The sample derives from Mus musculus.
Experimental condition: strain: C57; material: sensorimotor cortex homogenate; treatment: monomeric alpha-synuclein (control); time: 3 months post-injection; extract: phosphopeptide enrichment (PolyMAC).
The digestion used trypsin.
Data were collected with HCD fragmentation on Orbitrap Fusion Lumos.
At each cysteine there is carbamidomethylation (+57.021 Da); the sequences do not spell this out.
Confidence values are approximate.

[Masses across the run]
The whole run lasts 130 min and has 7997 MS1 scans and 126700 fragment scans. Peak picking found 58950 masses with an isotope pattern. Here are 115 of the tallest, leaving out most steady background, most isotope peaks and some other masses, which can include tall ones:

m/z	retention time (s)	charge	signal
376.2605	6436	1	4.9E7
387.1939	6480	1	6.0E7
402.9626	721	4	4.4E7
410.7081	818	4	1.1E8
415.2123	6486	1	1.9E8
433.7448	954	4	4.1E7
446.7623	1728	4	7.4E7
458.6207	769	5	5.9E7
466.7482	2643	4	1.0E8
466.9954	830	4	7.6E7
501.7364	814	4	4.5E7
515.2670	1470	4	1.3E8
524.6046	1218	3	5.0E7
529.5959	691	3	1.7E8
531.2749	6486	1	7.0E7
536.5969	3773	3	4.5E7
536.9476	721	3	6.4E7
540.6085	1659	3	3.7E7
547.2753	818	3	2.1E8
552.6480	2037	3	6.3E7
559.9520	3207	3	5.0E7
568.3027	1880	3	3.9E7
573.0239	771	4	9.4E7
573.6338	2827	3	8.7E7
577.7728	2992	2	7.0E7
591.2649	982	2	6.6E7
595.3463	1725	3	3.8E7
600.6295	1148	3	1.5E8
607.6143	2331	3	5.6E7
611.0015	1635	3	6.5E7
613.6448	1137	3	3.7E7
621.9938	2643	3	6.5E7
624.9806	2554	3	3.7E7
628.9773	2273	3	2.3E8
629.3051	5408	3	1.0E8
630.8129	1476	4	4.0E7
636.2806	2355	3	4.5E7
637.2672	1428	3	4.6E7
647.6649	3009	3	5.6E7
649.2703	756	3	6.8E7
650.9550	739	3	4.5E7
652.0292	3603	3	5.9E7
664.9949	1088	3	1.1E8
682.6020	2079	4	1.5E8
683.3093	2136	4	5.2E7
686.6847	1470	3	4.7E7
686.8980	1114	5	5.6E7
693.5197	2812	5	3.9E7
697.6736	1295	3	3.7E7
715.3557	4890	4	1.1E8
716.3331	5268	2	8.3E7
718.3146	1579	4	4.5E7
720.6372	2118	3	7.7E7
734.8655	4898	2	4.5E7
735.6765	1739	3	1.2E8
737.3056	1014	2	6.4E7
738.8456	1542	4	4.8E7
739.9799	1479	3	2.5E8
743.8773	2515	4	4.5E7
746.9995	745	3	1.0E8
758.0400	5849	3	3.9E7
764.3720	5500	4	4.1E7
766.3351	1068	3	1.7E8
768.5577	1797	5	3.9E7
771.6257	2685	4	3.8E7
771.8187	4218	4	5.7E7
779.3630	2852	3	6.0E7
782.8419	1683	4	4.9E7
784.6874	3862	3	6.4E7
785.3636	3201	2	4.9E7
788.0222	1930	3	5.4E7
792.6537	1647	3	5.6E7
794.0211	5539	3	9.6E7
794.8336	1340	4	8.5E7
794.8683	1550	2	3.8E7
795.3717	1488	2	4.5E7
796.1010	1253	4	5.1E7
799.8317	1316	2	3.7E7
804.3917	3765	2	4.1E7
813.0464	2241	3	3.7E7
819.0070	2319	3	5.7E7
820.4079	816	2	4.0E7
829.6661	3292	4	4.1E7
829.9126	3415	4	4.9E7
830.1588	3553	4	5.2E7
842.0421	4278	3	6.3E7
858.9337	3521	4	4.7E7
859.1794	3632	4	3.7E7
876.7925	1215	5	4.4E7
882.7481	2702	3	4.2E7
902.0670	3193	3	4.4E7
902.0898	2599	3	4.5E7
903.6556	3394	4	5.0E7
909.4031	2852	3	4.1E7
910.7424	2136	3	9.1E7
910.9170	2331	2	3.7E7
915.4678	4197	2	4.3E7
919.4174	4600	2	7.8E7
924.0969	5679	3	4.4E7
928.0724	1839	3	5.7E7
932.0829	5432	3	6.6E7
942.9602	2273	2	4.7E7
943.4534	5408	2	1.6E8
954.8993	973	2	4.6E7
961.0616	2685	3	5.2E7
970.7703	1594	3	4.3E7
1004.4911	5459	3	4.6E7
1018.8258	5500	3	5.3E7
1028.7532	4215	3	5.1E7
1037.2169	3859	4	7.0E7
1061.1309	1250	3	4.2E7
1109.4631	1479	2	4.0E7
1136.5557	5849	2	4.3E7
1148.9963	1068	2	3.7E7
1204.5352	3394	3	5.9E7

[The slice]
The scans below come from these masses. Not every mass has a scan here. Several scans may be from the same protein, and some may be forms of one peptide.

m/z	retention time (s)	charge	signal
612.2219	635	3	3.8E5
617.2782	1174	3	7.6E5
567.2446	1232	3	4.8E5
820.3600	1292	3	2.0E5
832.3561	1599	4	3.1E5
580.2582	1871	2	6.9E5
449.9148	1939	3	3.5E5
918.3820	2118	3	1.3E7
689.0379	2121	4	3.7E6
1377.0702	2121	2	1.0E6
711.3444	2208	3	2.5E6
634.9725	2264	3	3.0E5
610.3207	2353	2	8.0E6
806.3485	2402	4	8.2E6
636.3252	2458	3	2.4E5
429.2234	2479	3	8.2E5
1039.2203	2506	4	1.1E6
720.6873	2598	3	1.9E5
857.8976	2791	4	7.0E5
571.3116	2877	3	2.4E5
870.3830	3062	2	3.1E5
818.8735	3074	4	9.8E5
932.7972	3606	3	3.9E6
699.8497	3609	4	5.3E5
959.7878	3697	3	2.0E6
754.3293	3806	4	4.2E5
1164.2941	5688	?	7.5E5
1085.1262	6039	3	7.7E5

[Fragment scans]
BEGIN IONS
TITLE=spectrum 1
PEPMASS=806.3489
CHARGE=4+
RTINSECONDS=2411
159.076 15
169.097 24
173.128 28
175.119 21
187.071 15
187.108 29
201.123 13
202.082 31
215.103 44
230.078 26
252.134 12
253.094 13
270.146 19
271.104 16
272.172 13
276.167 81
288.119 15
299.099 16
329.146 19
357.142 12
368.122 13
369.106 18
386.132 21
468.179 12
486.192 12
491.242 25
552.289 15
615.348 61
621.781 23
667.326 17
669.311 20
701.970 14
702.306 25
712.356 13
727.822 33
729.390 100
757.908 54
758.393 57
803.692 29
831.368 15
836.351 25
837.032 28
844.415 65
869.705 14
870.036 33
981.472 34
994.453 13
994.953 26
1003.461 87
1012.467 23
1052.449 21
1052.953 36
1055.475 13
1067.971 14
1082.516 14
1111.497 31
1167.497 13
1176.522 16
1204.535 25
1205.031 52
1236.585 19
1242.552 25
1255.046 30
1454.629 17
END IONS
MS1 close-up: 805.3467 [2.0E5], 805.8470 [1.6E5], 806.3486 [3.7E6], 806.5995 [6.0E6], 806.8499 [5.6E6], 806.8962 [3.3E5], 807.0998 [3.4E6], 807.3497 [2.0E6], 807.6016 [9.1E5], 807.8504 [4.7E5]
Putative peptide: VDNSSLTGESEPQTRS[+79.9663]PDCTHDNPLETR
Confidence: 80%
Other candidates: VDNSSLTGESEPQT[+79.9663]RSPDCTHDNPLETR, 15%
Same sequence; the site is what is uncertain.
Source protein: Sodium/potassium-transporting ATPase subunit alpha-3 (Atp1a3, Q6PIC6)
Peak assignments (top candidate): 175.119 -> y1+, 276.167 -> y2+, 615.348 -> y5+, 729.390 -> y6+, 844.415 -> y7+, 981.472 -> y8+, 491.242 -> y8++, 1082.516 -> y9+, 1242.552 -> y10+, 621.781 -> y10++, 1454.629 -> y12+, 727.822 -> y12++, 1052.449 -> y17++, 701.970 -> y17+++, 869.705 -> y22+++, 215.103 -> b2+, 329.146 -> b3+, 712.356 -> y6-NH3+, 1003.461 -> y17-H3PO4++, 1111.497 -> y19-H3PO4++, 1204.535 -> y21-H3PO4++, 1255.046 -> y22-H3PO4++, 187.108 -> a2+, 159.076 -> internal TG, 173.128 -> internal SL-CO, 187.071 -> internal GE, 201.123 -> internal SL, 202.082 -> internal NS, 230.078 -> internal DN, 253.094 -> internal HD, 288.119 -> internal TGE, 702.306 -> y17+++ isotope, 870.036 -> y22+++ isotope, 1052.953 -> y17++ isotope, 1205.031 -> y21-H3PO4++ isotope

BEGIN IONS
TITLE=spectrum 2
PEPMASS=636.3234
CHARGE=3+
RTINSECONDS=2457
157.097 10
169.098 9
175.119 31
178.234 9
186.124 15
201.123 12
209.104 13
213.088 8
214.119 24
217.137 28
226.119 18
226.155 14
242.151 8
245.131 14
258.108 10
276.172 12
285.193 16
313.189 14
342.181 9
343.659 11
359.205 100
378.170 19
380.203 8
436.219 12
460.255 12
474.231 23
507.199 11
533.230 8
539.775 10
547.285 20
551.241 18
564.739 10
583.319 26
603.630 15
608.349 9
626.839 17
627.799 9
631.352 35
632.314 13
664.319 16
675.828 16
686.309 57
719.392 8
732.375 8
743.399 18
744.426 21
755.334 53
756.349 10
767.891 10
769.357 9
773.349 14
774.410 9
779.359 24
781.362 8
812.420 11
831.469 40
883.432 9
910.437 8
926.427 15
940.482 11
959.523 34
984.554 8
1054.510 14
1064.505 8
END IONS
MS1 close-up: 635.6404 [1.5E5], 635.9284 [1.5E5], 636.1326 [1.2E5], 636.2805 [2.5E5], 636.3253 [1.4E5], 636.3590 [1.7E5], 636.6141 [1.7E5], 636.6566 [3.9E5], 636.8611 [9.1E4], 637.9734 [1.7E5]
Putative peptide: MLQALSPKQS[+79.9663]PVSSPTR
Confidence: 99%
Other candidates: none
Source protein: Choline-phosphate cytidylyltransferase B (Pcyt1b, Q811Q9)
Peak assignments: 175.119 -> y1+, 276.172 -> y2+, 460.255 -> y4+, 547.285 -> y5+, 743.399 -> y7+, 632.314 -> y11++, 675.828 -> y12++, 732.375 -> y13++, 767.891 -> y14++, 245.131 -> b2+, 812.420 -> y8-H3PO4+, 940.482 -> y9-H3PO4+, 583.319 -> y11-H3PO4++, 626.839 -> y12-H3PO4++, 217.137 -> a2+
Likely co-fragmented peptide: VGGVQSLGGTGALR [z=2] - 157.097 -> b2+, 214.119 -> b3+, 313.189 -> b4+, 631.352 -> y7+, 831.469 -> y9+

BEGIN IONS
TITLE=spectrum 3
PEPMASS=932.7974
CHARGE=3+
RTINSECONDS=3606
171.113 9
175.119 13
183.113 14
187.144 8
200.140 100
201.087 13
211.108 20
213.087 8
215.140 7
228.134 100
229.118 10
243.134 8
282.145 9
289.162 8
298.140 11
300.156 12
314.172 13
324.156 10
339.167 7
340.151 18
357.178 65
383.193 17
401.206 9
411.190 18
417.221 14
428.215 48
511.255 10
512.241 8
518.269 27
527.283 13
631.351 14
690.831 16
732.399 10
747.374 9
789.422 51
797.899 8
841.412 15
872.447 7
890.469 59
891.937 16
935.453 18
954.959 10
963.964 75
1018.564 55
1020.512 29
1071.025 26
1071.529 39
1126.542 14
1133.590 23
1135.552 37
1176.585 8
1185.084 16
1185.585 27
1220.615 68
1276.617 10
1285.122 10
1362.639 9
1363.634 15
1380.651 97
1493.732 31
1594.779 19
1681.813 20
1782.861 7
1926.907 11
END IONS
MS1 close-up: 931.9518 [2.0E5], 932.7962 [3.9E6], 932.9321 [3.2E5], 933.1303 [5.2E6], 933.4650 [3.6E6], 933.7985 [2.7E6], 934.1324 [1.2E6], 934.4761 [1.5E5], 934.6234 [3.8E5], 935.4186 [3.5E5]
Putative peptide: NLEAVETLGSTSTICSDKTGTLTQNR
Confidence: 99%
Other candidates: none
Source protein: Sodium/potassium-transporting ATPase subunit alpha-3 (Atp1a3, Q6PIC6) (or a close relative)
Peak assignments: 175.119 -> y1+, 289.162 -> y2+, 417.221 -> y3+, 518.269 -> y4+, 631.351 -> y5+, 732.399 -> y6+, 789.422 -> y7+, 890.469 -> y8+, 1018.564 -> y9+, 1133.590 -> y10+, 1220.615 -> y11+, 1380.651 -> y12+, 690.831 -> y12++, 1493.732 -> y13+, 747.374 -> y13++, 1594.779 -> y14+, 797.899 -> y14++, 1681.813 -> y15+, 841.412 -> y15++, 1782.861 -> y16+, 891.937 -> y16++, 935.453 -> y17++, 1926.907 -> y18+, 963.964 -> y18++, 1020.512 -> y19++, 1071.025 -> y20++, 1135.552 -> y21++, 1185.084 -> y22++, 1285.122 -> y24++, 228.134 -> b2+, 357.178 -> b3+, 428.215 -> b4+, 527.283 -> b5+, 1362.639 -> y12-H2O+, 1363.634 -> y12-NH3+, 954.959 -> y18-H2O++, 1126.542 -> y21-H2O++, 1276.617 -> y24-NH3++, 211.108 -> b2-NH3+, 339.167 -> b3-H2O+, 340.151 -> b3-NH3+, 411.190 -> b4-NH3+, 200.140 -> a2+, 171.113 -> internal AV, 187.144 -> internal TL-CO, 201.087 -> internal EA, 215.140 -> internal TL, 229.118 -> internal VE, 243.134 -> internal LE, 282.145 -> internal EAV-H2O, 300.156 -> internal EAV, 314.172 -> internal LEA, 401.206 -> internal AVET, 1071.529 -> y20++ isotope, 1185.585 -> y22++ isotope

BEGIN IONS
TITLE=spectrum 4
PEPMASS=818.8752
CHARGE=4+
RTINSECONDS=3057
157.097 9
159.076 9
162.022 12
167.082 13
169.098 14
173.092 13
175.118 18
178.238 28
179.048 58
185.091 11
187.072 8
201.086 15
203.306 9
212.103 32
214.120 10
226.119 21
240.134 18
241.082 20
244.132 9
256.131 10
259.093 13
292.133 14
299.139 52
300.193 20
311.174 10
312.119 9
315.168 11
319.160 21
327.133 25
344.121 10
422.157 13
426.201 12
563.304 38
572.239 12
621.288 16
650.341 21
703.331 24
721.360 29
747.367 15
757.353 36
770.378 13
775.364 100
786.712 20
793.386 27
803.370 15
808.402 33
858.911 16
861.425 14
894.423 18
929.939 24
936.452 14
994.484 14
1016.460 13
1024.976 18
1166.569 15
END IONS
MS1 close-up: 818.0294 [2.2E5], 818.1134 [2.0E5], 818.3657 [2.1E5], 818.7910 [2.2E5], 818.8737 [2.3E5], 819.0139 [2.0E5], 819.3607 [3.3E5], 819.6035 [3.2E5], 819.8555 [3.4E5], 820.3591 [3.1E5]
Putative peptide: YYVNTTTNETTWERPSSS[+79.9663]PGISASPGPHR
Confidence: 50%
Other candidates: YYVNTTTNETTWERPSS[+79.9663]SPGISASPGPHR, 20%; YYVNTTTNETTWERPS[+79.9663]SSPGISASPGPHR, 10%; YYVNTTTNETT[+79.9663]WERPSSSPGISASPGPHR, 5%; something else, 15%
Same sequence; the site is what is uncertain.
Source protein: Growth arrest-specific protein 7 (Gas7, F6QB26)
Peak assignments (top candidate): 175.118 -> y1+, 563.304 -> y5+, 650.341 -> y6+, 808.402 -> y8+, 327.133 -> b2+, 426.201 -> b3+, 994.484 -> y19-H3PO4++, 1166.569 -> y22-H3PO4++, 299.139 -> a2+, 315.168 -> internal VNT

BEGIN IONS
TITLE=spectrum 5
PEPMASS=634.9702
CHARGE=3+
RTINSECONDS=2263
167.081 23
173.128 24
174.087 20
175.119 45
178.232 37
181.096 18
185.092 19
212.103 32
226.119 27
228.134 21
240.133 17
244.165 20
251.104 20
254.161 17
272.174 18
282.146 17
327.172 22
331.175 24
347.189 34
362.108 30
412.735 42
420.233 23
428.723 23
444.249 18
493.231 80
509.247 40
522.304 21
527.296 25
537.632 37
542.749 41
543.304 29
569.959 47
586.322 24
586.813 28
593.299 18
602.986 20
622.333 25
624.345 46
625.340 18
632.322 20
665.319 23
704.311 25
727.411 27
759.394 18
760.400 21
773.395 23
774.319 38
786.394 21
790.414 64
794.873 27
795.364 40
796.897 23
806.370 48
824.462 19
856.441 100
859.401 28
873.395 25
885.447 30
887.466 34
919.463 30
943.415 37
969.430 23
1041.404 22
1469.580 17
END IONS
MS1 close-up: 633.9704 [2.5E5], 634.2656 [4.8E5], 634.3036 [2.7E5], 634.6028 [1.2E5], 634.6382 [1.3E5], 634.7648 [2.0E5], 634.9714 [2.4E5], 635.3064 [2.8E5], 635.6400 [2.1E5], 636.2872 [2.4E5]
Putative peptide: NSITSATDEQPHIGNYR
Confidence: 90%
Other candidates: none
Source protein: Serine/threonine-protein kinase MARK1 (Mark1, Q8VHJ5)
Peak assignments: 175.119 -> y1+, 509.247 -> y4+, 622.333 -> y5+, 759.394 -> y6+, 856.441 -> y7+, 428.723 -> y7++, 665.319 -> y11++, 794.873 -> y14++, 174.087 -> a2+

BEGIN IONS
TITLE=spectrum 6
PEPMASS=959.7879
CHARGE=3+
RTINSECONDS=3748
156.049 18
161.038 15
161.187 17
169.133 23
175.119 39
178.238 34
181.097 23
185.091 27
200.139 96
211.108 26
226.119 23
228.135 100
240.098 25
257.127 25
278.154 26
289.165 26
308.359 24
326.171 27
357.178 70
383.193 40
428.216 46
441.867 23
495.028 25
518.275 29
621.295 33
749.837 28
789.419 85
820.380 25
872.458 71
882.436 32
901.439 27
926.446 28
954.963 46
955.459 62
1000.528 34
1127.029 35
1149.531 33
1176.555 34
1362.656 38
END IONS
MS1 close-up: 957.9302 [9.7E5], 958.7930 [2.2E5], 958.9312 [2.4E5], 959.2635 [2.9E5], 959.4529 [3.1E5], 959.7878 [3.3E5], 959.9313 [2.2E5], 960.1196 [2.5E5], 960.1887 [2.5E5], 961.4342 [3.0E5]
Putative peptide: NLEAVETLGSTSTICSDKT[+79.9663]GTLTQNR as its M+1 isotope
Confidence: 55%
Other candidates: NLEAVETLGSTSTICSDKTGT[+79.9663]LTQNR as its M+1 isotope, 20%; NLEAVETLGSTSTICS[+79.9663]DKTGTLTQNR as its M+1 isotope, 10%; something else, 15%
Same sequence; the site is what is uncertain.
Source protein: Sodium/potassium-transporting ATPase subunit alpha-3 (Atp1a3, Q6PIC6) (or a close relative)
Peak assignments (top candidate): 175.119 -> y1+, 289.165 -> y2+, 518.275 -> y4+, 789.419 -> y7+, 228.135 -> b2+, 357.178 -> b3+, 428.216 -> b4+, 872.458 -> y8-H3PO4+, 1362.656 -> y12-H3PO4+, 926.446 -> y17-H3PO4++, 954.963 -> y18-H3PO4++, 211.108 -> b2-NH3+, 200.139 -> a2+, 955.459 -> y18-H3PO4++ isotope

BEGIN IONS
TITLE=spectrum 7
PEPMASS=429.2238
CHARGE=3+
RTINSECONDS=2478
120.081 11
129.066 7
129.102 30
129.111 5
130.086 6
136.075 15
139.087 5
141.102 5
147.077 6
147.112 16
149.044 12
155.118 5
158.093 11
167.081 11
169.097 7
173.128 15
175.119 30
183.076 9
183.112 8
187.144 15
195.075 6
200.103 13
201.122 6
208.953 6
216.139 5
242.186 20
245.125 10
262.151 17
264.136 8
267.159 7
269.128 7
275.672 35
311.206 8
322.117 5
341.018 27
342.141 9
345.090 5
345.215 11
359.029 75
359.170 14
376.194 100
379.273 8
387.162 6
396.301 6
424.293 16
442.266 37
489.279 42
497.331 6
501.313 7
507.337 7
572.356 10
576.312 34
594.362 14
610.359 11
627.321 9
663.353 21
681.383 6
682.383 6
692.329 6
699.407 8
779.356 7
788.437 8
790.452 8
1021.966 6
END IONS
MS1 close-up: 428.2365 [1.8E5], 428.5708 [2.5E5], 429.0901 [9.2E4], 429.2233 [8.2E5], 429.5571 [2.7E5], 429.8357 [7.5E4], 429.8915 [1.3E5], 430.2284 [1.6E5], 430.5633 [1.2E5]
Putative peptide: KLS[+79.9663]LTSSLNSR
Confidence: 60%
Other candidates: KLSLT[+79.9663]SSLNSR, 35%
Same sequence; the site is what is uncertain.
Source protein: Ras-specific guanine nucleotide-releasing factor 2 (Rasgrf2, P70392)
Peak assignments (top candidate): 175.119 -> y1+, 262.151 -> y2+, 376.194 -> y3+, 489.279 -> y4+, 576.312 -> y5+, 242.186 -> b2+, 158.093 -> y1-NH3+, 245.125 -> y2-NH3+, 359.170 -> y3-NH3+, 311.206 -> b3-H3PO4+, 424.293 -> b4-H3PO4+, 699.407 -> b7-H3PO4+

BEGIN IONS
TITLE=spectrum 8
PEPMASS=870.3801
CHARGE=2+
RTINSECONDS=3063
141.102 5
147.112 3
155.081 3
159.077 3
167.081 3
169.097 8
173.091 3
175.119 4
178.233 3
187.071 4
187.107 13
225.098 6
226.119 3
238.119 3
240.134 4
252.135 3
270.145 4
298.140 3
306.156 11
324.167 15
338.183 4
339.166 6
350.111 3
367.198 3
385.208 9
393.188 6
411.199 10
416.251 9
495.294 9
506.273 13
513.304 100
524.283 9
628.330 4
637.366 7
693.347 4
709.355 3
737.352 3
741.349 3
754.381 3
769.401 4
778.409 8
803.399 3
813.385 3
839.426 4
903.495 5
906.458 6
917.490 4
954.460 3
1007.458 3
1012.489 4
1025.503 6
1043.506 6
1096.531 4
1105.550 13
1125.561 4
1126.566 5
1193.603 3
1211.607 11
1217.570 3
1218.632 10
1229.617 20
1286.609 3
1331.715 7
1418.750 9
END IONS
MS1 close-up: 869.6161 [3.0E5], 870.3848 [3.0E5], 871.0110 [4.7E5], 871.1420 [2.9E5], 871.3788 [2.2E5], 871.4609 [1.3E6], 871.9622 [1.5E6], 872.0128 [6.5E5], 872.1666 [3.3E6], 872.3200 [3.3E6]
Putative peptide: ATLQEGHQFLCST[+79.9663]PA
Confidence: 85%
Other candidates: ATLQEGHQFLCS[+79.9663]TPA, 5%
Same sequence; the site is what is uncertain.
Source protein: Bis(5'-nucleosyl)-tetraphosphatase [asymmetrical] (Nudt2, P56380)
Peak assignments (top candidate): 187.107 -> y2+, 173.091 -> b2+, 737.352 -> b7+, 1012.489 -> b9+, 1125.561 -> b10+, 169.097 -> y2-H2O+, 270.145 -> y3-H3PO4+, 350.111 -> y3-H2O+, 155.081 -> b2-H2O+, 709.355 -> a7+, 1126.566 -> b10+ isotope

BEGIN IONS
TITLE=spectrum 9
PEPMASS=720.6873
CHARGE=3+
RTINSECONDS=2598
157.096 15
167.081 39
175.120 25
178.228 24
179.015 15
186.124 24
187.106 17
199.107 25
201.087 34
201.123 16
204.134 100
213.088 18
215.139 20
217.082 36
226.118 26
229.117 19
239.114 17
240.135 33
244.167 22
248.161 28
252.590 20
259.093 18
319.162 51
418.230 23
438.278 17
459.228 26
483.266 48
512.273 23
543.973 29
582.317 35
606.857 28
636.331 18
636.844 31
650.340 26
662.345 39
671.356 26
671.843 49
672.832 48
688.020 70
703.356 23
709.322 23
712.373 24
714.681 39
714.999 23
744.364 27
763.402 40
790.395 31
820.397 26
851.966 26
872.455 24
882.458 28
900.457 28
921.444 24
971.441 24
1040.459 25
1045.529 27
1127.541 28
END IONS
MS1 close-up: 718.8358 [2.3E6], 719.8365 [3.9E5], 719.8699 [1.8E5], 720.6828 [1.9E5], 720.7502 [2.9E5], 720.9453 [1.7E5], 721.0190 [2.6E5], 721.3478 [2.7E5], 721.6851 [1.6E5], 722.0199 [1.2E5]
Putative peptide: ERKS[+79.9663]PAINFHHTPFVDGK
Confidence: 90%
Other candidates: none
Source protein: Janus kinase and microtubule-interacting protein 3 (Jakmip3, Q5DTN8)
Peak assignments: 204.134 -> y2+, 319.162 -> y3+, 418.230 -> y4+, 662.345 -> y6+, 763.402 -> y7+, 900.457 -> y8+, 790.395 -> y14++, 921.444 -> b15++, 186.124 -> y2-H2O+, 187.106 -> y2-NH3+, 882.458 -> y8-H2O+, 483.266 -> b4-H3PO4+, 650.340 -> b11-H3PO4++, 872.455 -> b15-H3PO4++, 688.020 -> p-H3PO4+++, 714.681 -> p-H2O+++, 714.999 -> p-NH3+++

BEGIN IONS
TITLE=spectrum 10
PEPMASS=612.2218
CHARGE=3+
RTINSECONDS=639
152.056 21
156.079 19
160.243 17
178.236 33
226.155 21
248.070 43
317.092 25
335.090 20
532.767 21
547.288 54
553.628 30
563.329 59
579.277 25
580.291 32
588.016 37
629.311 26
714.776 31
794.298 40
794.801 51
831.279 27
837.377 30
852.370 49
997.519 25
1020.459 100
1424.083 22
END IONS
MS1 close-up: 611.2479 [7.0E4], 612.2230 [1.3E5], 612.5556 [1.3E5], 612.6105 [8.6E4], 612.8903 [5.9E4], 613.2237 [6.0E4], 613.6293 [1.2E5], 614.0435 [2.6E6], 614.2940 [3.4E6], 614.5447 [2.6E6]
Putative peptide: SCCSCCPAGCEKCAK
Confidence: 60%
Other candidates: something else, 40%
Source protein: Metallothionein-3 (Mt3, P28184), if the peptide is right
Peak assignments: 852.370 -> y7+, 1020.459 -> y9+, 794.298 -> y13++, 248.070 -> b2+, 794.801 -> y13++ isotope

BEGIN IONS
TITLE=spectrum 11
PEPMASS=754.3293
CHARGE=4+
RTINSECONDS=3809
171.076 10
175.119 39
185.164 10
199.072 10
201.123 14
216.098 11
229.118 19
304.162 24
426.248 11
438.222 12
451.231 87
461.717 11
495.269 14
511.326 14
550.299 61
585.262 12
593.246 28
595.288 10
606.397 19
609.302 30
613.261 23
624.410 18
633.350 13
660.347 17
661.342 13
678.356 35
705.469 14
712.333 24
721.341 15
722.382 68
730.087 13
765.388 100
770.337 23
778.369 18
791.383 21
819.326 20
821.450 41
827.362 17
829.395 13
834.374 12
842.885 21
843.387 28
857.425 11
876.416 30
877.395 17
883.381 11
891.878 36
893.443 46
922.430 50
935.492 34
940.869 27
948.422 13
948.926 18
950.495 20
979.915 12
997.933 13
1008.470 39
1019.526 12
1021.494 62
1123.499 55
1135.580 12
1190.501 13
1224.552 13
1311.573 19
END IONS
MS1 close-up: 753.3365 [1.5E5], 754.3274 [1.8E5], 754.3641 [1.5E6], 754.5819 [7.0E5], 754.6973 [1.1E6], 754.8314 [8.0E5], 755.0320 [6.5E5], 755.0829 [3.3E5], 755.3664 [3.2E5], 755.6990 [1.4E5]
Putative peptide: S[+79.9663]RSLS[+79.9663]PGRSPSSYDNEIVMMNHVYK
Confidence: 25%
Other candidates: SRSLS[+79.9663]PGRS[+79.9663]PSSYDNEIVMMNHVYK, 15%; SRS[+79.9663]LS[+79.9663]PGRSPSSYDNEIVMMNHVYK, 10%; something else, 50%
Same sequence; the site is what is uncertain.
Source protein: Microtubule-associated serine/threonine-protein kinase 1 (Mast1, Q9R1L5), if the peptide is right
Peak assignments (top candidate): 660.347 -> y5+, 791.383 -> y6+, 922.430 -> y7+, 461.717 -> y7++, 1021.494 -> y8+, 593.246 -> b10++, 819.326 -> b14++, 940.869 -> b16++, 426.248 -> b4-H3PO4+, 770.337 -> b14-H3PO4++, 827.362 -> b15-H3PO4++, 891.878 -> b16-H3PO4++, 948.422 -> b17-H3PO4++, 495.269 -> internal PGRSP, 948.926 -> b17-H3PO4++ isotope

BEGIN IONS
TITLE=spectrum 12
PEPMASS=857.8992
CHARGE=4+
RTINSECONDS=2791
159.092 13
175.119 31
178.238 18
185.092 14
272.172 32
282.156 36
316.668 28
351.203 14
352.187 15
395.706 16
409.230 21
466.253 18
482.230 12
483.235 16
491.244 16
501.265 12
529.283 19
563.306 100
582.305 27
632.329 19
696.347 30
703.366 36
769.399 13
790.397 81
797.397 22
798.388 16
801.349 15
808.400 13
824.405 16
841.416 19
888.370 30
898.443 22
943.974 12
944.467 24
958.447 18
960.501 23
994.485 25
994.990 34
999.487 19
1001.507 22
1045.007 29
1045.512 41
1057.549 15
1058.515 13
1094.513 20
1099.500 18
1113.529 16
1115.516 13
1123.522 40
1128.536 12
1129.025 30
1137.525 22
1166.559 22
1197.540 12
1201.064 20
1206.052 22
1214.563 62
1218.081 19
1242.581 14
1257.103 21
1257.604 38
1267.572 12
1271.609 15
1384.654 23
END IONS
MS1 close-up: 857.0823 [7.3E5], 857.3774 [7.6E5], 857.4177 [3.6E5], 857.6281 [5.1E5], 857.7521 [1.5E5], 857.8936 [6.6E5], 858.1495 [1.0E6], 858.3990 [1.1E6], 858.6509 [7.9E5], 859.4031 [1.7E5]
Putative peptide: RYYVNTTTNETTWERPSSSPGISAS[+79.9663]PGPHR
Confidence: 99%
Other candidates: none
Source protein: Growth arrest-specific protein 7 (Gas7, F6QB26)
Peak assignments: 175.119 -> y1+, 409.230 -> y3+, 466.253 -> y4+, 563.306 -> y5+, 282.156 -> y5++, 801.349 -> y7+, 888.370 -> y8+, 483.235 -> b3+, 582.305 -> b4+, 696.347 -> b5+, 797.397 -> b6+, 898.443 -> b7+, 999.487 -> b8+, 1113.529 -> b9+, 1242.581 -> b10+, 958.447 -> b15++, 1137.525 -> b19++, 1214.563 -> b21++, 632.329 -> y6-H3PO4+, 316.668 -> y6-H3PO4++, 703.366 -> y7-H3PO4+, 352.187 -> y7-H3PO4++, 790.397 -> y8-H3PO4+, 395.706 -> y8-H3PO4++, 960.501 -> y10-H3PO4+, 1057.549 -> y11-H3PO4+, 529.283 -> y11-H3PO4++, 943.974 -> y18-H3PO4++, 994.485 -> y19-H3PO4++, 1045.007 -> y20-H3PO4++, 1166.559 -> y22-H3PO4++, 491.244 -> b8-H2O++, 1129.025 -> b19-NH3++, 1206.052 -> b21-NH3++, 1384.654 -> b25-H3PO4++, 769.399 -> a6+, 185.092 -> internal PS, 159.092 -> immonium W, 994.990 -> y19-H3PO4++ isotope, 1045.512 -> y20-H3PO4++ isotope

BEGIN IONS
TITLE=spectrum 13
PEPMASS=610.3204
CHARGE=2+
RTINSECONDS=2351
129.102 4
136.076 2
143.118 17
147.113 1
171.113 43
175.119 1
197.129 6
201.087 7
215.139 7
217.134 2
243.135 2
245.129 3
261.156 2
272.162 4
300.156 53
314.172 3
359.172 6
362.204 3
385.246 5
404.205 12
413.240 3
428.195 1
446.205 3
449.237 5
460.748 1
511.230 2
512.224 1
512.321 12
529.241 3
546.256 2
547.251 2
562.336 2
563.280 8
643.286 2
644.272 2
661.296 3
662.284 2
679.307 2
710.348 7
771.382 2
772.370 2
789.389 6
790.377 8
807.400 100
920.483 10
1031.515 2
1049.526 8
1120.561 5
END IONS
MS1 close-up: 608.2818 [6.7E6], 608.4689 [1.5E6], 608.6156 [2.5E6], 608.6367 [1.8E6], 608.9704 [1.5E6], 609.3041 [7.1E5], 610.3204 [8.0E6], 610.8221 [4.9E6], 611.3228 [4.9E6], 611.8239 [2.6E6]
Putative peptide: VAEIPFNSTNK
Confidence: 99%
Other candidates: none
Source protein: Sodium/potassium-transporting ATPase subunit alpha-3 (Atp1a3, Q6PIC6) (or a close relative)
Peak assignments: 147.113 -> y1+, 261.156 -> y2+, 362.204 -> y3+, 449.237 -> y4+, 563.280 -> y5+, 710.348 -> y6+, 807.400 -> y7+, 404.205 -> y7++, 920.483 -> y8+, 460.748 -> y8++, 1049.526 -> y9+, 1120.561 -> y10+, 171.113 -> b2+, 300.156 -> b3+, 413.240 -> b4+, 129.102 -> y1-H2O+, 546.256 -> y5-NH3+, 789.389 -> y7-H2O+, 790.377 -> y7-NH3+, 1031.515 -> y9-H2O+, 143.118 -> a2+, 272.162 -> a3+, 385.246 -> a4+, 201.087 -> internal AE, 215.139 -> internal EI-CO, 217.134 -> internal PF-CO, 243.135 -> internal EI, 245.129 -> internal PF, 314.172 -> internal AEI, 359.172 -> internal PFN, 446.205 -> internal PFNS, 547.251 -> internal PFNST, 661.296 -> internal PFNSTN

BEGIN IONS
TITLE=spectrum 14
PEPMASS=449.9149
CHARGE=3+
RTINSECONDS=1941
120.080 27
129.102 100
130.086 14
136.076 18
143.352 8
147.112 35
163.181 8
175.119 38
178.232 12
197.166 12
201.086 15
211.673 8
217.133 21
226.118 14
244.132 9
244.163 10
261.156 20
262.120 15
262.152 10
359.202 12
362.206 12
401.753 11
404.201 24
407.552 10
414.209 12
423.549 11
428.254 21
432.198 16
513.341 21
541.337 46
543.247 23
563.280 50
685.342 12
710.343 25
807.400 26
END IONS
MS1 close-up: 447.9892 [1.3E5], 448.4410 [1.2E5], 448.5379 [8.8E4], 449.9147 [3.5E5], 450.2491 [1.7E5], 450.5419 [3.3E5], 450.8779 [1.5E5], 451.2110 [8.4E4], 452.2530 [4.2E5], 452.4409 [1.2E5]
Relative to scan 13, the neutral mass is about 128.10 Da heavier. Shared peaks include scan 13's y1+, y2+, y3+, y5+, y6+, y7+ and y7++. Shifted by that mass: that scan's b3+ to 428.254 (b4+ here), b4+ to 541.337 (b5+ here).
Putative peptide: KVAEIPFNSTNK
Confidence: 99%
Other candidates: none
Source protein: Sodium/potassium-transporting ATPase subunit alpha-3 (Atp1a3, Q6PIC6) (or a close relative)
Peak assignments: 147.112 -> y1+, 261.156 -> y2+, 362.206 -> y3+, 563.280 -> y5+, 710.343 -> y6+, 807.400 -> y7+, 404.201 -> y7++, 428.254 -> b4+, 541.337 -> b5+, 129.102 -> y1-H2O+, 130.086 -> y1-NH3+, 244.132 -> y2-NH3+, 513.341 -> a5+, 201.086 -> internal AE, 262.120 -> internal FN, 120.080 -> immonium F

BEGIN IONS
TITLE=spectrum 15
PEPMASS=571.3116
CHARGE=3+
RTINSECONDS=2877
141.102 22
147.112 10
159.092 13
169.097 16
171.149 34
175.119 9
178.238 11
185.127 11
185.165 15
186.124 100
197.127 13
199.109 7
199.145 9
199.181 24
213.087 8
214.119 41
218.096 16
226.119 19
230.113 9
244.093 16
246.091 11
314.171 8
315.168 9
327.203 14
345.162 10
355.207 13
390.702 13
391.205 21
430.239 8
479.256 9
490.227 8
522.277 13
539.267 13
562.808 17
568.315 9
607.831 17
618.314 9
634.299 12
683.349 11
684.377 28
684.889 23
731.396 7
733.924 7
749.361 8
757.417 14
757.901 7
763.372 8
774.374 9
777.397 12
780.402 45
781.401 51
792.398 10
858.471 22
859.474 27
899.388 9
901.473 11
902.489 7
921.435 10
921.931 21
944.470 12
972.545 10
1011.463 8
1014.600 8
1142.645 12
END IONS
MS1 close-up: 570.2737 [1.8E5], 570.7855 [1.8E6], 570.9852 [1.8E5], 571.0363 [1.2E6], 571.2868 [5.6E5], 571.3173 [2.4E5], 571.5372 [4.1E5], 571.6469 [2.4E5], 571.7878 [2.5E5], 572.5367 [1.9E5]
Putative peptide: NMVPQQALVIREGEK
Confidence: 90%
Other candidates: none
Source protein: Sodium/potassium-transporting ATPase subunit alpha-3 (Atp1a3, Q6PIC6) (or a close relative)
Peak assignments: 147.112 -> y1+, 618.314 -> y5+, 731.396 -> y6+, 1014.600 -> y9+, 1142.645 -> y10+, 684.377 -> y12++, 733.924 -> y13++, 246.091 -> b2+, 345.162 -> b3+, 315.168 -> y3-H2O+, 218.096 -> a2+
Likely co-fragmented peptide: NVIIWGNHSSTQYPDVNHAK [z=4] - 214.119 -> b2+, 327.203 -> b3+, 355.207 -> y3+, 568.315 -> y5+, 683.349 -> y6+, 780.402 -> y7+

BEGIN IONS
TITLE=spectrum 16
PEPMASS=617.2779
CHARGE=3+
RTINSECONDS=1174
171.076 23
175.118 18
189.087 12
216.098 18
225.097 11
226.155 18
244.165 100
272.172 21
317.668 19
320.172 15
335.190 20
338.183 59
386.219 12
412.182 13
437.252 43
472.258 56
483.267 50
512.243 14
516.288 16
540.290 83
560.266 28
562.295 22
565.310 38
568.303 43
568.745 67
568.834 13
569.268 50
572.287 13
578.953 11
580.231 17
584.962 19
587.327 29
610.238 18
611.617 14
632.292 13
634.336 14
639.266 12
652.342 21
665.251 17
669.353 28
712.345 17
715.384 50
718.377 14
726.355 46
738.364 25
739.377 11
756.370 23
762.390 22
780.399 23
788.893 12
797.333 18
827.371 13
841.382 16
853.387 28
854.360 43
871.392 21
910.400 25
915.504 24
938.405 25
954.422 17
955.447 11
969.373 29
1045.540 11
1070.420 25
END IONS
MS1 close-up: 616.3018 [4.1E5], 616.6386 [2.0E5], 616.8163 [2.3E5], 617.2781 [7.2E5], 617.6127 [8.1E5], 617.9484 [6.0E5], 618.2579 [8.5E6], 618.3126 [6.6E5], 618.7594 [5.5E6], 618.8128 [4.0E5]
Putative peptide: LSHVQSQTN[+0.9840]GGTS[+79.9663]PMPK
Confidence: 90%
Other candidates: none
Source protein: Leucine-rich repeat and fibronectin type-III domain-containing protein 4 (Lrfn4, Q80XU8)
Peak assignments: 244.165 -> y2+, 472.258 -> y4+, 639.266 -> y5+, 797.333 -> y7+, 854.360 -> y8+, 969.373 -> y9+, 1070.420 -> y10+, 338.183 -> b3+, 437.252 -> b4+, 565.310 -> b5+, 652.342 -> b6+, 780.399 -> b7+, 226.155 -> y2-H2O+, 756.370 -> y8-H3PO4+, 871.392 -> y9-H3PO4+, 320.172 -> b3-H2O+, 634.336 -> b6-H2O+, 317.668 -> b6-H2O++, 762.390 -> b7-H2O+, 216.098 -> internal GGT

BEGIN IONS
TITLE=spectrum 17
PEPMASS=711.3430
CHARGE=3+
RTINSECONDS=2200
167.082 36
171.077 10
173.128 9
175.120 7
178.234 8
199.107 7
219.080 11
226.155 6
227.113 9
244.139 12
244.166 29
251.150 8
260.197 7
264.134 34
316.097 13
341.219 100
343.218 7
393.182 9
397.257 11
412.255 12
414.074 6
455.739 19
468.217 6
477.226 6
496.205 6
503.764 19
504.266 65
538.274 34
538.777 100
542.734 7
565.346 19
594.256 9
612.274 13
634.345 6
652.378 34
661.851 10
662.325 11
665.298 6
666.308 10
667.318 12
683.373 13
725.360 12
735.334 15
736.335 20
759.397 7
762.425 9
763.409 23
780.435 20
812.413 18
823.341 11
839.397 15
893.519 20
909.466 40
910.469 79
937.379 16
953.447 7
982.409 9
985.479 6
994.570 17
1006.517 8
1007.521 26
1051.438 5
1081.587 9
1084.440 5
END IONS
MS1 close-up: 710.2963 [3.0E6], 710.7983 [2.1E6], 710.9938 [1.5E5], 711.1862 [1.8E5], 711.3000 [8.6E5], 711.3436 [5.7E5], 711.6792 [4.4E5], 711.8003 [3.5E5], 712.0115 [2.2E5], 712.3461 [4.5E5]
Putative peptide: SRPSS[+79.9663]DLNNSTLQSPAHLK
Confidence: 55%
Other candidates: SRPS[+79.9663]SDLNNSTLQSPAHLK, 40%
Same sequence; the site is what is uncertain.
Source protein: Serine/threonine-protein kinase MARK1 (Mark1, Q8VHJ5)
Peak assignments (top candidate): 260.197 -> y2+, 397.257 -> y3+, 565.346 -> y5+, 652.378 -> y6+, 780.435 -> y7+, 893.519 -> y8+, 994.570 -> y9+, 244.139 -> b2+, 823.341 -> b7+, 937.379 -> b8+, 762.425 -> y7-H2O+, 763.409 -> y7-NH3+, 227.113 -> b2-NH3+, 612.274 -> b6-H3PO4+, 725.360 -> b7-H3PO4+, 839.397 -> b8-H3PO4+, 953.447 -> b9-H3PO4+, 477.226 -> b9-H3PO4++

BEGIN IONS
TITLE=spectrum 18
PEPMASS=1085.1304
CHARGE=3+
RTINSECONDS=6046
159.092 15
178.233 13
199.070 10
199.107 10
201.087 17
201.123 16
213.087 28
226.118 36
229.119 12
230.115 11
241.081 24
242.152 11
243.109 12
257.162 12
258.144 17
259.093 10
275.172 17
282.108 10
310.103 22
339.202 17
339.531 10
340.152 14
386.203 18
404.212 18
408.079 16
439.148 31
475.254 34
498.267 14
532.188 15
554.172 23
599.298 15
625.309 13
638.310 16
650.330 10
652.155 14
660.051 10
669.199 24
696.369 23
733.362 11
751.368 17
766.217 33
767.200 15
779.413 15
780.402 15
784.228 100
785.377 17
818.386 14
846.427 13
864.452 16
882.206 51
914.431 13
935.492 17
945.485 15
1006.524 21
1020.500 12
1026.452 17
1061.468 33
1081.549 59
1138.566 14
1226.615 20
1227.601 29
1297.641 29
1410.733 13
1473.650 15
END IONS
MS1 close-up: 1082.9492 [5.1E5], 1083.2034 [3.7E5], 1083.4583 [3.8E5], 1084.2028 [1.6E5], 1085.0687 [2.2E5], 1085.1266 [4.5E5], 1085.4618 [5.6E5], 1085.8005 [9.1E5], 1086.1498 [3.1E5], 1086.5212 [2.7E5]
Putative peptide: [+42.0106]-S[+79.9663]ES[+79.9663]EDDDIPQLSSHTLAALQEFYAEQK
Confidence: 85%
Other candidates: something else, 15%
Source protein: EEF1A lysine methyltransferase 1 (Eef1akmt1, Q9CY45)
Peak assignments: 275.172 -> y2+, 404.212 -> y3+, 475.254 -> y4+, 638.310 -> y5+, 785.377 -> y6+, 914.431 -> y7+, 1226.615 -> y10+, 1297.641 -> y11+, 1410.733 -> y12+, 257.162 -> y2-H2O+, 258.144 -> y2-NH3+, 386.203 -> y3-H2O+, 241.081 -> b2-H3PO4+, 408.079 -> b3-H3PO4+, 652.155 -> b5-H3PO4+, 882.206 -> b7-H3PO4+, 339.202 -> internal IPQ, 650.330 -> internal PQLSSH

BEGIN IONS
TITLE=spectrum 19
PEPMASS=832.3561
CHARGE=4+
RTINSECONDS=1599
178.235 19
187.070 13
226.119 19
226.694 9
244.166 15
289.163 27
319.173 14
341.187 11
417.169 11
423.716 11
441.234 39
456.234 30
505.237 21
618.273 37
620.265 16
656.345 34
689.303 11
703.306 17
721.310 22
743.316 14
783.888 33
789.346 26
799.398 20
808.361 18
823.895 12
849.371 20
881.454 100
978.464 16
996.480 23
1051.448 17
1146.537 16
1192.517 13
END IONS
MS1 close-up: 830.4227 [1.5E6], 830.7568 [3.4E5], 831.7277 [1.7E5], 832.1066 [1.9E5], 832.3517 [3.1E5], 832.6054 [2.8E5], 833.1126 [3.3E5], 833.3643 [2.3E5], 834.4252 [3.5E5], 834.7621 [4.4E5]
Putative peptide: DAKEMQDKAESES[+79.9663]DGQAEETADPQSLHSGR
Confidence: 20%
Other candidates: DAKEMQDKAES[+79.9663]ESDGQAEETADPQSLHSGR, 20%; DAKEMQDKAESESDGQAEET[+79.9663]ADPQSLHSGR, 20%; something else, 40%
Same sequence; the site is what is uncertain.
Source protein: Eukaryotic translation initiation factor 4 gamma 3 (Eif4g3, Q80XI3), if the peptide is right
Peak assignments (top candidate): 319.173 -> y3+, 456.234 -> y4+, 656.345 -> y6+, 881.454 -> y8+, 441.234 -> y8++, 996.480 -> y9+, 187.070 -> b2+, 703.306 -> b6+, 978.464 -> y9-H2O+, 226.119 -> internal PQ

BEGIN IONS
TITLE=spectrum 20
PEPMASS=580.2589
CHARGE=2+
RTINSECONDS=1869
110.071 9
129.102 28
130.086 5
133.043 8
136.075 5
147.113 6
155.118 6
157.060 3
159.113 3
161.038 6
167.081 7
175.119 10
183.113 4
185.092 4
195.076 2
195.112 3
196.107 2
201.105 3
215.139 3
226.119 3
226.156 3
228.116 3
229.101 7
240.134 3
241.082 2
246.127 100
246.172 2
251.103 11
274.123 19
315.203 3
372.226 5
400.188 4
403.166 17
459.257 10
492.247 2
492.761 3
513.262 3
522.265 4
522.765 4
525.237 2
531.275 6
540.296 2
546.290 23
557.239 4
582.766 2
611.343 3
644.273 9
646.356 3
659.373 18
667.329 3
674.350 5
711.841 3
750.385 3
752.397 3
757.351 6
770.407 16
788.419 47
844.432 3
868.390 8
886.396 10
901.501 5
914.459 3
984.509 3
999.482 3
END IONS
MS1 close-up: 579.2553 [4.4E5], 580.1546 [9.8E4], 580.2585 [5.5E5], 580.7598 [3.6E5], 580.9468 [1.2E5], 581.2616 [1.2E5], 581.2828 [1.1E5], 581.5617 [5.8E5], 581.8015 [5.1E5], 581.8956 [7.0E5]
Putative peptide: CIELSSGS[+79.9663]VK
Confidence: 90%
Other candidates: CIELSS[+79.9663]GSVK, 10%
Same sequence; the site is what is uncertain.
Source protein: Sodium/potassium-transporting ATPase subunit alpha-3 (Atp1a3, Q6PIC6)
Peak assignments (top candidate): 147.113 -> y1+, 557.239 -> y5+, 644.273 -> y6+, 757.351 -> y7+, 886.396 -> y8+, 999.482 -> y9+, 274.123 -> b2+, 403.166 -> b3+, 129.102 -> y1-H2O+, 130.086 -> y1-NH3+, 315.203 -> y3-H3PO4+, 372.226 -> y4-H3PO4+, 459.257 -> y5-H3PO4+, 546.290 -> y6-H3PO4+, 659.373 -> y7-H3PO4+, 788.419 -> y8-H3PO4+, 868.390 -> y8-H2O+, 901.501 -> y9-H3PO4+, 133.043 -> a1+, 246.127 -> a2+, 531.275 -> p-H3PO4++

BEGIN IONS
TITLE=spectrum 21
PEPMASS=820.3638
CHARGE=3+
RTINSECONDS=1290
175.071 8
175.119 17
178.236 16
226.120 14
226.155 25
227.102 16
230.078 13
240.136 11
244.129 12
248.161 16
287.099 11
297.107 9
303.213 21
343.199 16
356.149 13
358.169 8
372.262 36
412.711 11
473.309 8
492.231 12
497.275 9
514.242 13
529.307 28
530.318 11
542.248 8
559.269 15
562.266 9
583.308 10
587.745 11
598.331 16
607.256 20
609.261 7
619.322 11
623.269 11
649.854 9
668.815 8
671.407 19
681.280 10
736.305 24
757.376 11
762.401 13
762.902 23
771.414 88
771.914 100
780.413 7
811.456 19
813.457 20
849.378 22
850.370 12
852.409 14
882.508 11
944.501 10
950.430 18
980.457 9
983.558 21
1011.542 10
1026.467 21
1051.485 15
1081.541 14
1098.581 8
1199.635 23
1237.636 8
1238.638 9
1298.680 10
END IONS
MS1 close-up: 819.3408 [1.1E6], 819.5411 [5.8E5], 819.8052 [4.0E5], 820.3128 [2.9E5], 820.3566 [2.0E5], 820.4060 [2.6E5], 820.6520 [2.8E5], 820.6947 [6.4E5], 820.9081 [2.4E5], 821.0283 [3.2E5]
Putative peptide: SSPKEEVAS[+79.9663]EPEEAAS[+79.9663]PTTPKK
Confidence: 98%
Other candidates: none
Source protein: Nucleolar protein 56 (Nop56, Q9D6Z1)
Peak assignments: 372.262 -> y3+, 473.309 -> y4+, 671.407 -> y6+, 175.071 -> b2+, 757.376 -> b7+, 882.508 -> y9-H3PO4+, 1011.542 -> y10-H3PO4+, 1237.636 -> y12-H3PO4+, 619.322 -> y12-H3PO4++, 852.409 -> y16-H3PO4++, 1026.467 -> b10-H3PO4+, 562.266 -> b11-H3PO4++, 244.129 -> a3+, 1238.638 -> y12-H3PO4+ isotope

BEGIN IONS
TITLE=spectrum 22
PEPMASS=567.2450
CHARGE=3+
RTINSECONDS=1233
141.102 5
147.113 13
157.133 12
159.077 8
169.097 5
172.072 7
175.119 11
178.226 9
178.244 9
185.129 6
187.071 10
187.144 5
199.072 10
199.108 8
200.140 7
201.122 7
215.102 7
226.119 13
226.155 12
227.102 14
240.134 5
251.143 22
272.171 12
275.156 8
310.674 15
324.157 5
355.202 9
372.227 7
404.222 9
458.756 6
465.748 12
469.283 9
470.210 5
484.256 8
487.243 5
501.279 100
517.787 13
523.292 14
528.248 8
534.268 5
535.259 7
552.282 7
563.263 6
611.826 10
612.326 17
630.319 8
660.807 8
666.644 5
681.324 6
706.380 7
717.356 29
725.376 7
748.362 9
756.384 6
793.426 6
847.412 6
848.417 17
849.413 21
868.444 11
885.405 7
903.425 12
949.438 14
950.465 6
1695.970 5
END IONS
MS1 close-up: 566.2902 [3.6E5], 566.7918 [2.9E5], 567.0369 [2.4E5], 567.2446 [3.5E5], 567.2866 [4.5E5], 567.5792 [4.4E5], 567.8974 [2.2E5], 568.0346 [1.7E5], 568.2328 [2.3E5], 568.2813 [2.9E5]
Putative peptide: VDNSS[+79.9663]LTGESEPQTR
Confidence: 45%
Other candidates: VDNS[+79.9663]SLTGESEPQTR, 35%; VDNSSLT[+79.9663]GESEPQTR, 20%
Same sequence; the site is what is uncertain.
Source protein: Sodium/potassium-transporting ATPase subunit alpha-3 (Atp1a3, Q6PIC6) (or a close relative)
Peak assignments (top candidate): 175.119 -> y1+, 404.222 -> y3+, 501.279 -> y4+, 251.143 -> y4++, 630.319 -> y5+, 717.356 -> y6+, 903.425 -> y8+, 215.102 -> b2+, 484.256 -> y4-NH3+, 885.405 -> b9-H3PO4+

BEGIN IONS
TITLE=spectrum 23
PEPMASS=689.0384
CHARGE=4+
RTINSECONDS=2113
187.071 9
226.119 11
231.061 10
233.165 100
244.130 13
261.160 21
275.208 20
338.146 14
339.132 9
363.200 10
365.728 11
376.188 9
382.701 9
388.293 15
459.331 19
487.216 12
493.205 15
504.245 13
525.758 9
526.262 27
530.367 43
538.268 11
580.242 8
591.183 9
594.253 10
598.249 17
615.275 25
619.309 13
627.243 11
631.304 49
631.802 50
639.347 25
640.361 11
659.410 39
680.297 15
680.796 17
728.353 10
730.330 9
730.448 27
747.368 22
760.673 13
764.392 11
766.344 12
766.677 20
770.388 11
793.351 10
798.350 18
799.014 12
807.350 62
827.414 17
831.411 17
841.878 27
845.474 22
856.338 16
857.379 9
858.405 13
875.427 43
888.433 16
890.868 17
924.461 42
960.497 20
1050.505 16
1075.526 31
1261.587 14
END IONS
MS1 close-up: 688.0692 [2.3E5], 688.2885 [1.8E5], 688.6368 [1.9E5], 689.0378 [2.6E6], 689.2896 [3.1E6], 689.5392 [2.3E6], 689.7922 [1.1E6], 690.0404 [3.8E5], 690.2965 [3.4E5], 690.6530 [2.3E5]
Putative peptide: FIDKDQQPS[+79.9663]GS[+79.9663]EGEDDDAEAALKK
Confidence: 99%
Other candidates: none
Source protein: THUMP domain-containing protein 1 (Thumpd1, Q99J36)
Peak assignments: 275.208 -> y2+, 388.293 -> y3+, 459.331 -> y4+, 530.367 -> y5+, 659.410 -> y6+, 730.448 -> y7+, 365.728 -> y7++, 845.474 -> y8+, 960.497 -> y9+, 1075.526 -> y10+, 538.268 -> y10++, 1261.587 -> y12+, 631.304 -> y12++, 261.160 -> b2+, 376.188 -> b3+, 619.309 -> b5+, 747.368 -> b6+, 875.427 -> b7+, 890.868 -> y17-H3PO4++, 244.130 -> b4-NH3++, 858.405 -> b7-NH3+, 233.165 -> a2+, 187.071 -> internal EG, 226.119 -> internal QP, 231.061 -> internal DD, 487.216 -> internal DKDQ, 631.802 -> y12++ isotope

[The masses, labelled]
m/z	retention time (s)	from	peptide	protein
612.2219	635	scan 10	SCCSCCPAGCEKCAK (uncertain)	Mt3, if the peptide is right
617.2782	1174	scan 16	LSHVQSQTN[+0.9840]GGTS[+79.9663]PMPK	Lrfn4
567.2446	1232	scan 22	VDNSS[+79.9663]LTGESEPQTR (site uncertain)	Atp1a3 (or a close relative)
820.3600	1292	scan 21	SSPKEEVAS[+79.9663]EPEEAAS[+79.9663]PTTPKK	Nop56
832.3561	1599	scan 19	DAKEMQDKAESES[+79.9663]DGQAEETADPQSLHSGR (only a guess)	Eif4g3, if the peptide is right
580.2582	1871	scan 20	CIELSSGS[+79.9663]VK (site uncertain)	Atp1a3
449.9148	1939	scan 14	KVAEIPFNSTNK	Atp1a3 (or a close relative)
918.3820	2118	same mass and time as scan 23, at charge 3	FIDKDQQPS[+79.9663]GS[+79.9663]EGEDDDAEAALKK	Thumpd1
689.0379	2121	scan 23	FIDKDQQPS[+79.9663]GS[+79.9663]EGEDDDAEAALKK	Thumpd1
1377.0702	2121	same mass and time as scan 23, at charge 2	FIDKDQQPS[+79.9663]GS[+79.9663]EGEDDDAEAALKK	Thumpd1
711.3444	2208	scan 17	SRPSS[+79.9663]DLNNSTLQSPAHLK (site uncertain)	Mark1
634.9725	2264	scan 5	NSITSATDEQPHIGNYR	Mark1
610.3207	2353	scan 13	VAEIPFNSTNK	Atp1a3 (or a close relative)
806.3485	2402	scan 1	VDNSSLTGESEPQTRS[+79.9663]PDCTHDNPLETR (site uncertain)	Atp1a3
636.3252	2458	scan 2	MLQALSPKQS[+79.9663]PVSSPTR	Pcyt1b
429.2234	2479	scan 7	KLS[+79.9663]LTSSLNSR (site uncertain)	Rasgrf2
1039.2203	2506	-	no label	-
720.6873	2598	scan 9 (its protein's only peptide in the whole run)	ERKS[+79.9663]PAINFHHTPFVDGK	Jakmip3 (rests on one peptide)
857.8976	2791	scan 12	RYYVNTTTNETTWERPSSSPGISAS[+79.9663]PGPHR	Gas7
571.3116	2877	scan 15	NMVPQQALVIREGEK	Atp1a3 (or a close relative)
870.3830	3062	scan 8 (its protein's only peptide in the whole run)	ATLQEGHQFLCST[+79.9663]PA (site uncertain)	Nudt2 (rests on one peptide)
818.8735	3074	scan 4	YYVNTTTNETTWERPSSS[+79.9663]PGISASPGPHR (site uncertain)	Gas7
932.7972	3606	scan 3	NLEAVETLGSTSTICSDKTGTLTQNR	Atp1a3 (or a close relative)
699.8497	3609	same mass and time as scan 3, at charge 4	NLEAVETLGSTSTICSDKTGTLTQNR	Atp1a3 (or a close relative)
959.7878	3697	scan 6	NLEAVETLGSTSTICSDKT[+79.9663]GTLTQNR as its M+1 isotope (site uncertain)	Atp1a3 (or a close relative)
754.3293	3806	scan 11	S[+79.9663]RSLS[+79.9663]PGRSPSSYDNEIVMMNHVYK (only a guess)	Mast1, if the peptide is right
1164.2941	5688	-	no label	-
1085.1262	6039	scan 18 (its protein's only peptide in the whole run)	[+42.0106]-S[+79.9663]ES[+79.9663]EDDDIPQLSSHTLAALQEFYAEQK	Eef1akmt1 (rests on one peptide)

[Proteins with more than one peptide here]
- Scans 1, 3, 6, 13, 14, 15, 20 and 22: 7 peptides of Sodium/potassium-transporting ATPase subunit alpha-3 (Atp1a3, Q6PIC6). These scans cover residues 153-167, 203-230, 350-375, 449-458 and 466-477 of its 1013 residues. 5 of the peptides could also come from a close relative.
- Scans 4 and 12: 2 peptides of Growth arrest-specific protein 7 (Gas7, F6QB26). These scans cover residues 93-122 of its 476 residues.
- Scans 5 and 17: 2 peptides of Serine/threonine-protein kinase MARK1 (Mark1, Q8VHJ5). These scans cover residues 45-61 and 390-408 of its 795 residues.